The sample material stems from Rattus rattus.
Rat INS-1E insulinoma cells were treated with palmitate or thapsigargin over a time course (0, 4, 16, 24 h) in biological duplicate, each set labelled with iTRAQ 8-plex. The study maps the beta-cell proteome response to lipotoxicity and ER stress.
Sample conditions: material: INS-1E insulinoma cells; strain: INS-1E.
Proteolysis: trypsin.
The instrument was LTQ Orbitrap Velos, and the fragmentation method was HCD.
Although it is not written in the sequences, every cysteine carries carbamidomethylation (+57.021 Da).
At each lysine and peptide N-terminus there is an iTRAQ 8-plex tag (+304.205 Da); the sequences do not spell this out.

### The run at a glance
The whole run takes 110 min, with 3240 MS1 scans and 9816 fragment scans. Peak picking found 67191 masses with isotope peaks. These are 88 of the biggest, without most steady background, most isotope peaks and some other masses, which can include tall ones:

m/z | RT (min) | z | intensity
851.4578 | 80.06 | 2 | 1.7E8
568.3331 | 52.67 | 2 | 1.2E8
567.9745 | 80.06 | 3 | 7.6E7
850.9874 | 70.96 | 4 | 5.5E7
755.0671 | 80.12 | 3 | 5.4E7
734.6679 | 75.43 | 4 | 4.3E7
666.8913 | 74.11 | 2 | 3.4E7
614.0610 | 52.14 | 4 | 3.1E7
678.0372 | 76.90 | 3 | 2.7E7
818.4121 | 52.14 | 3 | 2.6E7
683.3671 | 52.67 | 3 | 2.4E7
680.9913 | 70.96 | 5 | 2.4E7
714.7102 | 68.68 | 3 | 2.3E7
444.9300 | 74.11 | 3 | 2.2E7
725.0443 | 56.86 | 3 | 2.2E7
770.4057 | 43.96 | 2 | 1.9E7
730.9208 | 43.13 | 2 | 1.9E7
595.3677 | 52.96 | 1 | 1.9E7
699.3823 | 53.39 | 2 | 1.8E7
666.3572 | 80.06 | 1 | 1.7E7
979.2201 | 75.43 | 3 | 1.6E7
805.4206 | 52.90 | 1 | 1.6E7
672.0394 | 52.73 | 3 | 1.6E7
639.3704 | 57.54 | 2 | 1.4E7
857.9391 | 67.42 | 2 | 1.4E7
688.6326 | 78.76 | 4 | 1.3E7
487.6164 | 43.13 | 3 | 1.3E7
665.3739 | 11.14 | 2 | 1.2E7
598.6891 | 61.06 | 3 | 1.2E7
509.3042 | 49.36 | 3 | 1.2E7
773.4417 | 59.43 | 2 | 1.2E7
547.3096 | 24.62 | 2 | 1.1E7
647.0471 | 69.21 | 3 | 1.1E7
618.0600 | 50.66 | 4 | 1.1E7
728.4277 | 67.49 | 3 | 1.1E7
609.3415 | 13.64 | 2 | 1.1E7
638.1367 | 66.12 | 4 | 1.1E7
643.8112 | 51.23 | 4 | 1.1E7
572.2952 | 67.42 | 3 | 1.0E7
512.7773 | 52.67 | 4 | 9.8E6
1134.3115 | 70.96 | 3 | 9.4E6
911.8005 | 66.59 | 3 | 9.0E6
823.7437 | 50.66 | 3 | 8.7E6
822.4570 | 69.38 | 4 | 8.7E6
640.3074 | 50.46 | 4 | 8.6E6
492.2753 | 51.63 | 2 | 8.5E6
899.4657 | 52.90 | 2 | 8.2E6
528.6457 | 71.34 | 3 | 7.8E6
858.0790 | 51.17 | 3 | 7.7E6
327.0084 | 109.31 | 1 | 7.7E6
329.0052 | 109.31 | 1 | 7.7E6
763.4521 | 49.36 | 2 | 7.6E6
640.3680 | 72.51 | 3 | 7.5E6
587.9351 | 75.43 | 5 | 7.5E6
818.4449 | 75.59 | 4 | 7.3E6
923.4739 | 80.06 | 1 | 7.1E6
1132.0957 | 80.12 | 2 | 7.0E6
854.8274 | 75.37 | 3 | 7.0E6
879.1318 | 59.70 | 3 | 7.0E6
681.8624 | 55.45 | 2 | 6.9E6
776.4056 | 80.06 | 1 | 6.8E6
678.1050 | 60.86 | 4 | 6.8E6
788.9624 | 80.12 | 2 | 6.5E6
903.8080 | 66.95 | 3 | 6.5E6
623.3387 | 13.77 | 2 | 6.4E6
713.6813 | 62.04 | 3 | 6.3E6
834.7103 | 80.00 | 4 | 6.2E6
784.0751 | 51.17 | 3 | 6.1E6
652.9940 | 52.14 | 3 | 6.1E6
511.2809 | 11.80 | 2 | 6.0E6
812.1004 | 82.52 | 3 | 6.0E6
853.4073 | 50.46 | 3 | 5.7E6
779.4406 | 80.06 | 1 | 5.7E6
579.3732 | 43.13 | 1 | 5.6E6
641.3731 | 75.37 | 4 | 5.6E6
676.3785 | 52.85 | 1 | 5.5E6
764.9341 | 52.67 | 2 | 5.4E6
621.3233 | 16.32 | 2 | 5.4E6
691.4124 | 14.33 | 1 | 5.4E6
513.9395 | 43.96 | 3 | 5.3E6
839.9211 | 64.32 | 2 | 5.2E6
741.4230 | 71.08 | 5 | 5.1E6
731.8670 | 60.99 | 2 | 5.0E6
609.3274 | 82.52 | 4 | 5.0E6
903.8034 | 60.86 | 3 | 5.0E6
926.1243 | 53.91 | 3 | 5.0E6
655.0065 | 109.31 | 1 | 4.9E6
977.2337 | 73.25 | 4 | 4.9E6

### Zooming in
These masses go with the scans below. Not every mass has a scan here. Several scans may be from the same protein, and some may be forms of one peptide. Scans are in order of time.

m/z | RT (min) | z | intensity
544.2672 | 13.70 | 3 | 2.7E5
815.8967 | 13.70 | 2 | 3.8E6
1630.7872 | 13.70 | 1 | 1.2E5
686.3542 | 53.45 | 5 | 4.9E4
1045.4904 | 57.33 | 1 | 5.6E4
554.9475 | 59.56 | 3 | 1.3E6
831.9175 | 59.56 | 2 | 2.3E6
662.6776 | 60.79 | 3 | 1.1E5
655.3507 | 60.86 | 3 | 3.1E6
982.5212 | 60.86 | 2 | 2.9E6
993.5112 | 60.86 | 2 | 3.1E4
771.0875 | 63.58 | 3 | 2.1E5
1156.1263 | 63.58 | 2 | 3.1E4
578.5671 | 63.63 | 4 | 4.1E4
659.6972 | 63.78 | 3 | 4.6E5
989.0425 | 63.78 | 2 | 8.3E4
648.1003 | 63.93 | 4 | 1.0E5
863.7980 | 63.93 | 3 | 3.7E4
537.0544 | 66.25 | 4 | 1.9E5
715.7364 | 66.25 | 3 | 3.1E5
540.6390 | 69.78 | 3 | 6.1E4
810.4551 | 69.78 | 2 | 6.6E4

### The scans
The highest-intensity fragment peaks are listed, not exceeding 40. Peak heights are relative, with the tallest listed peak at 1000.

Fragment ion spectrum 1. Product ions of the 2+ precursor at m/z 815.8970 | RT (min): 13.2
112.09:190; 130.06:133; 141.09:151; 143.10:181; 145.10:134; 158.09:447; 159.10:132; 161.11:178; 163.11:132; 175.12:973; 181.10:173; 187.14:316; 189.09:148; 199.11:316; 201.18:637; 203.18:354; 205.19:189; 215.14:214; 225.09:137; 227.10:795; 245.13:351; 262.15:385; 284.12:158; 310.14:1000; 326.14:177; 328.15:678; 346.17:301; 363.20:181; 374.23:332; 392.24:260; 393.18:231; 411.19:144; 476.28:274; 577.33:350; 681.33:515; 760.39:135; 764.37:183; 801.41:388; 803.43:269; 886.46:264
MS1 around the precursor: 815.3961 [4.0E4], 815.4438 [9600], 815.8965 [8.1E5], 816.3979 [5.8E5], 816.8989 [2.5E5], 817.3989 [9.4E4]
Annotation:
- 175.12: y1
- 262.15: y2
- 363.20: y3
- 476.28: y4
- 577.33: y5
- 803.43: y7
- 392.24: b1
- 681.33: b4
- 158.09: y1-17
- 245.13: y2-17
- 346.17: y3-17
- 886.46: y8-64
- 764.37: b5-64
- 310.14: int. PET-18
- 328.15: int. PET
- 112.09: Imm-R-17
Peptide call: SSSDM[+15.9949]PETITSR [high, 99%]

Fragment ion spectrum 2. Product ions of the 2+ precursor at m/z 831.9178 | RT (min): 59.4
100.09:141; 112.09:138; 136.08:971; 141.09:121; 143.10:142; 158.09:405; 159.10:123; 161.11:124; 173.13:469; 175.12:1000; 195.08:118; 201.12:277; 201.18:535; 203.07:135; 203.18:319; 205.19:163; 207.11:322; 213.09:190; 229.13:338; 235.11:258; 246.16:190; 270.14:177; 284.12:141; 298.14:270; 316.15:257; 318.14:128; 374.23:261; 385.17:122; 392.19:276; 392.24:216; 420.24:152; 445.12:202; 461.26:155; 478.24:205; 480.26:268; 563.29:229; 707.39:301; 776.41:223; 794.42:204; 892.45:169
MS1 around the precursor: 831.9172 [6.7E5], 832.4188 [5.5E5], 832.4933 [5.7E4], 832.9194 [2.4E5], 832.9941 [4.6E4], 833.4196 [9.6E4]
Annotation:
- 175.12: y1
- 246.16: y2
- 480.26: y4
- 392.24: b1
- 707.39: b4
- 794.42: b5
- 158.09: y1-17
- 229.13: y2-17
- 392.19: y3-17
- 563.29: y5-64
- 892.45: y8-64
- 461.26: b2-18
- 776.41: b5-18
- 173.13: int. SL-28
- 201.12: int. SL
- 203.07: int. DS
- 207.11: int. AY-28
- 235.11: int. AY
- 298.14: int. SLD-18
- 316.15: int. SLD
- 112.09: Imm-R-17
- 136.08: Imm-Y
Peptide call: SSLDSIEM[+15.9949]AYAR [high, 99%]

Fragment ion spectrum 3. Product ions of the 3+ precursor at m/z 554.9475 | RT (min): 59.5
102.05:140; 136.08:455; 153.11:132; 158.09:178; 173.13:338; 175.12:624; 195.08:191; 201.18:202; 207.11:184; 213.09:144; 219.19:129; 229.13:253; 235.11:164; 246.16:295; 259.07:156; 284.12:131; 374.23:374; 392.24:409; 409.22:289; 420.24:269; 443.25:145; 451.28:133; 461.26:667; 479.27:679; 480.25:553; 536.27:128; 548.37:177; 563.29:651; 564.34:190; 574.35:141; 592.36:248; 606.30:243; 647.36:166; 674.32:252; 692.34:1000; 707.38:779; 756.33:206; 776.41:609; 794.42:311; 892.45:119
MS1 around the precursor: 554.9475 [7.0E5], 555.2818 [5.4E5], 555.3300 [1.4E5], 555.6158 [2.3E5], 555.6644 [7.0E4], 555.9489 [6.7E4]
The same neutral mass as scan 2, in a different charge state and at about the same time. The peaks in common include that scan's b1, b4, b5, y1, y2 and y4.
Annotation:
- 175.12: y1
- 246.16: y2
- 409.22: y3
- 480.25: y4
- 756.33: y6
- 392.24: b1
- 479.27: b2
- 592.36: b3
- 707.38: b4
- 794.42: b5
- 158.09: y1-17
- 229.13: y2-17
- 563.29: y5-64
- 692.34: y6-64
- 892.45: y8-64
- 461.26: b2-18
- 574.35: b3-18
- 776.41: b5-18
- 451.28: a2
- 207.11: int. AY-28
- 235.11: int. AY
- 102.05: Imm-E
- 136.08: Imm-Y
Peptide call: SSLDSIEM[+15.9949]AYAR [high, 99%]

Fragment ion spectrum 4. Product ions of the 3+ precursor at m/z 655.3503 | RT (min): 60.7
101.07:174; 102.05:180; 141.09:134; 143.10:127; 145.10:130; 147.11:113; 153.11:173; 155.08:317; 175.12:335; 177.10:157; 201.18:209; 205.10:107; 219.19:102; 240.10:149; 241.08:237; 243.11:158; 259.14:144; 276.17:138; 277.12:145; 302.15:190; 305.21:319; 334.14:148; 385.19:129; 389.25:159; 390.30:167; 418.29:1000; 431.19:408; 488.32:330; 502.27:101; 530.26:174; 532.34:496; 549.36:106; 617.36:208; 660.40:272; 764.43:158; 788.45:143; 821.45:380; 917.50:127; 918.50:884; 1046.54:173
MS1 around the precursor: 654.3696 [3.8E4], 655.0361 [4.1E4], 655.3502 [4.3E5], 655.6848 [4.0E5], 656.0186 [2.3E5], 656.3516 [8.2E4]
Annotation:
- 175.12: y1
- 276.17: y2
- 389.25: y3
- 488.32: y4
- 617.36: y5
- 764.43: y6
- 821.45: y7
- 918.50: y8
- 418.29: b1
- 532.34: b2
- 660.40: b3
- 788.45: b4
- 917.50: b5
- 1046.54: b6
- 259.14: y2-17
- 390.30: a1
- 155.08: int. PG
- 177.10: int. GF-28
- 205.10: int. GF
- 243.11: int. NQ
- 277.12: int. FE
- 302.15: int. PGF
- 334.14: int. GFE
- 431.19: int. EPGF
- 530.26: int. PGFEV
- 101.07: Imm-Q
- 102.05: Imm-E
- 305.21: cleaved tag
Peptide call: INQQEEPGFEVITR [high, 99%]

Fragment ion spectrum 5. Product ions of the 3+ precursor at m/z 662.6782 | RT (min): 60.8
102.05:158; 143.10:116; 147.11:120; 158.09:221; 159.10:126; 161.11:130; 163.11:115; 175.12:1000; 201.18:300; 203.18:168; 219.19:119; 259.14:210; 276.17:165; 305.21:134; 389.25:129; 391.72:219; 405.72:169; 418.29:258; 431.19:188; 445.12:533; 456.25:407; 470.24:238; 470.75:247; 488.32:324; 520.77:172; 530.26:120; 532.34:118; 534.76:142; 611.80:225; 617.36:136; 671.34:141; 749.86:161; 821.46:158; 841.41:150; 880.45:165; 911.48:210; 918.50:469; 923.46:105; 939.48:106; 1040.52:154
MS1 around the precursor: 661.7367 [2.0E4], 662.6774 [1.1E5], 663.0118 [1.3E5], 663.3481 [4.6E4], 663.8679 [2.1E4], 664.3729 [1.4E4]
Compared with scan 4, the neutral mass is about 21.98 Da heavier. Recurring here: scan 4's b2, y1, y2, y3, y4, y5, y7 and y8. Moved by the same mass: scan 4's b5 to 939.48.
Annotation:
- 175.12: y1
- 276.17: y2
- 389.25: y3
- 488.32: y4
- 617.36: y5
- 821.46: y7
- 918.50: y8
- 418.29: b1
- 532.34: b2
- 939.48: b5
- 158.09: y1-17
- 259.14: y2-17
- 911.48: a5
- 431.19: int. EPGF
- 530.26: int. PGFEV
- 102.05: Imm-E
- 305.21: cleaved tag
Peptide call: INQQEEPGFEVITR and a sodium ion in place of a proton (+21.982 Da), position not fixed by the fragments [fairly high, 90%]

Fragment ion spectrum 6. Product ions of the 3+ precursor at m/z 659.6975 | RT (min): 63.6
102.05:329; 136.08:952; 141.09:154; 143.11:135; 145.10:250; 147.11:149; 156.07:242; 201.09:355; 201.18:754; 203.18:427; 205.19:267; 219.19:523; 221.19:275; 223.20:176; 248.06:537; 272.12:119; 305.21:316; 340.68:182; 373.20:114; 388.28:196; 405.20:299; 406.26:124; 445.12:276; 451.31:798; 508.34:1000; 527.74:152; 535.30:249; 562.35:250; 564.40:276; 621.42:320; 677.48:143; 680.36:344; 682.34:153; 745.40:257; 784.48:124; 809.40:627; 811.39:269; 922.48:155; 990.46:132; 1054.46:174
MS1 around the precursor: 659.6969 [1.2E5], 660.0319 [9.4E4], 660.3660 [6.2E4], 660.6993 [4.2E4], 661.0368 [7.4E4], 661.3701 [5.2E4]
Annotation:
- 451.31: y1
- 564.40: y2
- 677.48: y3
- 406.26: b1
- 535.30: b2
- 682.34: b3
- 1054.46: b6
- 990.46: b6-64
- 102.05: Imm-E
- 305.21: cleaved tag
Peptide call: TEM[+15.9949]ENEFVLIK [high, 99%]

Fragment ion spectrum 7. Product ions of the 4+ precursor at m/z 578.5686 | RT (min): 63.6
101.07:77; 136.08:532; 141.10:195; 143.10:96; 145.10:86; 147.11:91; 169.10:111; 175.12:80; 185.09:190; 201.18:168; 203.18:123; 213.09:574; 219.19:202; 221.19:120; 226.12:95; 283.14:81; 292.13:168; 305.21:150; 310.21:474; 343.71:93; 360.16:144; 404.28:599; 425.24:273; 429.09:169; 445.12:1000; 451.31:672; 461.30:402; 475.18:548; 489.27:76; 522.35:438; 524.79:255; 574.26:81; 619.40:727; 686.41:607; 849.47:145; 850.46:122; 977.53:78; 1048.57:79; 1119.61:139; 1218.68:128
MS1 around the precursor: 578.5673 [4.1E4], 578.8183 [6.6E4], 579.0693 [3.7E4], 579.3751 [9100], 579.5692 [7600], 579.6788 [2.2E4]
Annotation:
- 451.31: y1
- 522.35: y2
- 619.40: y3
- 310.21: y3^2
- 404.28: b1
- 461.30: b2
- 686.41: b4
- 849.47: b5
- 977.53: b6
- 1048.57: b7
- 1119.61: b8
- 1218.68: b9
- 141.10: int. PA-28
- 169.10: int. PA
- 185.09: int. PD-28
- 213.09: int. PD
- 226.12: int. PQ
- 283.14: int. GPQ
- 292.13: int. QY
- 360.16: int. PDF
- 475.18: int. PDFD
- 101.07: Imm-Q
- 136.08: Imm-Y
- 305.21: cleaved tag
- 850.46: b5 isotope
Peptide call: VGPQYQAAVPDFDPAK [high, 99%]

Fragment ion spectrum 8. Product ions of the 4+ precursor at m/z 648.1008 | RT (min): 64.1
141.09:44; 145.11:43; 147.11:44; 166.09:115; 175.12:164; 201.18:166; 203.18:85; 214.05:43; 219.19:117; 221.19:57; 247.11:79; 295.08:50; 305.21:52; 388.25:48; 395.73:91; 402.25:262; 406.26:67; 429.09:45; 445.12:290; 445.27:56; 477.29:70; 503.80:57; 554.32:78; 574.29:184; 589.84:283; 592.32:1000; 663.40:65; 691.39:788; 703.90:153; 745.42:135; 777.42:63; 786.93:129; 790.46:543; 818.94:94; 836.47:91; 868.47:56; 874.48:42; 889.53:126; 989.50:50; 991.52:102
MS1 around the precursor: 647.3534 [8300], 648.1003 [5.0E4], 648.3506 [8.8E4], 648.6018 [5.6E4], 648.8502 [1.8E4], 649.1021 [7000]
Annotation:
- 175.12: y1
- 402.25: y3
- 574.29: y5
- 503.80: y6^2
- 554.32: y7^2
- 589.84: y8^2
- 703.90: y10^2
- 777.42: y11^2
- 406.26: b1
- 477.29: b2
- 592.32: b3
- 691.39: b4
- 790.46: b5
- 889.53: b6
- 745.42: y11-64^2
- 663.40: a4
- 247.11: int. VM[+15.9949]
- 295.08: int. M[+15.9949]M[+15.9949]
- 305.21: cleaved tag
Peptide call: TADVVVM[+15.9949]M[+15.9949]LDATKGDVQR [high, 99%]

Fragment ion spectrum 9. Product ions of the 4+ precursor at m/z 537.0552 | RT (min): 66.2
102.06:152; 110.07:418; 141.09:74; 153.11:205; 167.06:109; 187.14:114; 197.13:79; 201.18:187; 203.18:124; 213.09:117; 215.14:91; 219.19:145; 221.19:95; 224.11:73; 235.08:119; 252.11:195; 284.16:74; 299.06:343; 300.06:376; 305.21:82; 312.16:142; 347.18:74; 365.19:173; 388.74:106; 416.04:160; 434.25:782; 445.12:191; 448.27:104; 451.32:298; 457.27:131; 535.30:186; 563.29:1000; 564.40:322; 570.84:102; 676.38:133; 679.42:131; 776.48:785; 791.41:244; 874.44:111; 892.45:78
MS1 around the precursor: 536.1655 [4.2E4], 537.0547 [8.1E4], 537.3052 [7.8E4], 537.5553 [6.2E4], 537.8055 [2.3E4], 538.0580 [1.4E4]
Annotation:
- 451.32: y1
- 564.40: y2
- 679.42: y3
- 776.48: y4
- 388.74: y4^2
- 457.27: y5^2
- 570.84: y7^2
- 434.25: b1
- 563.29: b2
- 676.38: b3
- 791.41: b4
- 892.45: b5
- 448.27: y5-18^2
- 874.44: b5-18
- 535.30: a2
- 187.14: int. TL-28
- 197.13: int. TL-18
- 213.09: int. PD
- 215.14: int. TL
- 224.11: int. NH-28
- 252.11: int. NH
- 365.19: int. LNH
- 102.06: Imm-E
- 110.07: Imm-H
- 305.21: cleaved tag
Peptide call: EELDTLLNHPDIK [high, 99%]

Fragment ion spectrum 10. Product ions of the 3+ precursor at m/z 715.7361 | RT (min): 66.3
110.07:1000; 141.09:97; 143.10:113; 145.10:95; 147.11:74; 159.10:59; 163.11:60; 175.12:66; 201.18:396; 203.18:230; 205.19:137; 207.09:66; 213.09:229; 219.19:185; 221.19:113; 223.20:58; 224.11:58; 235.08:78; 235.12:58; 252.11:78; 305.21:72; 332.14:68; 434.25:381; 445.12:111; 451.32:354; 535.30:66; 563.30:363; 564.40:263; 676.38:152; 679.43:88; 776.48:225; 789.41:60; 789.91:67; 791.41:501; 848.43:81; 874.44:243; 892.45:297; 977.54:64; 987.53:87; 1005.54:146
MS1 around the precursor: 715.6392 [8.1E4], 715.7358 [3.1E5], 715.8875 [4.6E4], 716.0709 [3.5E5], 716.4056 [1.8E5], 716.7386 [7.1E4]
Same neutral mass as scan 9, in a different charge state and at about the same time. Shared peaks include scan 9's b2, b3, b4, b5, y1, y2, y3 and y4.
Annotation:
- 451.32: y1
- 564.40: y2
- 679.43: y3
- 776.48: y4
- 434.25: b1
- 563.30: b2
- 676.38: b3
- 791.41: b4
- 892.45: b5
- 1005.54: b6
- 874.44: b5-18
- 987.53: b6-18
- 535.30: a2
- 977.54: a6
- 213.09: int. PD
- 224.11: int. NH-28
- 235.12: int. HP
- 252.11: int. NH
- 110.07: Imm-H
- 305.21: cleaved tag
Peptide call: EELDTLLNHPDIK [high, 99%]

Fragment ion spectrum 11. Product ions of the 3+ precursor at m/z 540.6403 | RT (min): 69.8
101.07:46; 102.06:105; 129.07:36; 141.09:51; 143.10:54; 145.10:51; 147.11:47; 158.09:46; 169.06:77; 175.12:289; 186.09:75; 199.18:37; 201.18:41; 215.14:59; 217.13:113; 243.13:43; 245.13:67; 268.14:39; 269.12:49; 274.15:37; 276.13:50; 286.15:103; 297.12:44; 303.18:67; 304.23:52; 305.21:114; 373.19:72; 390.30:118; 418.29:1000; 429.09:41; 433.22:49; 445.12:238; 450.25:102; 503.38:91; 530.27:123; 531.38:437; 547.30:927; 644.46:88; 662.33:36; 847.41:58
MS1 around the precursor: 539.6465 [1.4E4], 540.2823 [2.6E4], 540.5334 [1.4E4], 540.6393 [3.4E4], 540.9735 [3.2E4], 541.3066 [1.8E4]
Annotation:
- 175.12: y1
- 303.18: y2
- 450.25: y3
- 547.30: y4
- 274.15: y4^2
- 662.33: y5
- 847.41: y7
- 418.29: b1
- 531.38: b2
- 644.46: b3
- 158.09: y1-17
- 286.15: y2-17
- 433.22: y3-17
- 530.27: y4-17
- 390.30: a1
- 503.38: a2
- 186.09: int. GQ
- 215.14: int. LE-28
- 217.13: int. PF-28
- 243.13: int. LE
- 245.13: int. PF
- 276.13: int. FQ
- 373.19: int. PFQ
- 101.07: Imm-Q
- 102.06: Imm-E
- 305.21: cleaved tag
Peptide call: LILEGQDPFQR [high, 99%]

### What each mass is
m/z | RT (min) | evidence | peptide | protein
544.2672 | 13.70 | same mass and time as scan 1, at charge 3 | SSSDM[+15.9949]PETITSR | Hm13
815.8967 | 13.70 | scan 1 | SSSDM[+15.9949]PETITSR | Hm13
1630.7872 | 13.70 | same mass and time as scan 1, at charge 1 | SSSDM[+15.9949]PETITSR | Hm13
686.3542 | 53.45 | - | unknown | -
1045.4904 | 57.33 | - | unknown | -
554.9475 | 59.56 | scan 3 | SSLDSIEM[+15.9949]AYAR | Nup93
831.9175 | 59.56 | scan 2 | SSLDSIEM[+15.9949]AYAR | Nup93
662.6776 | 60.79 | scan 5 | INQQEEPGFEVITR with a sodium ion in place of a proton (+21.982 Da); the site is not settled | Tbc1d15
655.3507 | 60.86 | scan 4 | INQQEEPGFEVITR | Tbc1d15
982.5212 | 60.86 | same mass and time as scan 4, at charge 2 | INQQEEPGFEVITR | Tbc1d15
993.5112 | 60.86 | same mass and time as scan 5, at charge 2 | INQQEEPGFEVITR + a sodium ion in place of a proton (+21.982 Da) (site open) | Tbc1d15
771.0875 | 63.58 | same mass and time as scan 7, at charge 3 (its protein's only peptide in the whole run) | VGPQYQAAVPDFDPAK | Rcor1 (rests on one peptide)
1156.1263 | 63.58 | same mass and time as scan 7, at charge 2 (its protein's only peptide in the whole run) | VGPQYQAAVPDFDPAK | Rcor1 (rests on one peptide)
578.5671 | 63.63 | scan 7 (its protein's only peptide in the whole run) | VGPQYQAAVPDFDPAK | Rcor1 (rests on one peptide)
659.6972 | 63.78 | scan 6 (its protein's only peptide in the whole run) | TEM[+15.9949]ENEFVLIK | Krt8 (or a close relative) (rests on one peptide)
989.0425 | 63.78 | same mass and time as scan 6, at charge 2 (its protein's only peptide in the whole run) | TEM[+15.9949]ENEFVLIK | Krt8 (or a close relative) (rests on one peptide)
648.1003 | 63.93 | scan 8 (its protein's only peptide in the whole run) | TADVVVM[+15.9949]M[+15.9949]LDATKGDVQR | Drg2 (rests on one peptide)
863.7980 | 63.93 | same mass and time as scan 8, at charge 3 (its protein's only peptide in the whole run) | TADVVVM[+15.9949]M[+15.9949]LDATKGDVQR | Drg2 (rests on one peptide)
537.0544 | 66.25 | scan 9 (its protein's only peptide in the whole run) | EELDTLLNHPDIK | Arl6 (rests on one peptide)
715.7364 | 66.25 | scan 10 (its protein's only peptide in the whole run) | EELDTLLNHPDIK | Arl6 (rests on one peptide)
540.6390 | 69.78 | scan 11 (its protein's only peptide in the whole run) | LILEGQDPFQR | Usp38 (rests on one peptide)
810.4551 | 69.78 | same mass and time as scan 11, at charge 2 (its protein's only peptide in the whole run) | LILEGQDPFQR | Usp38 (rests on one peptide)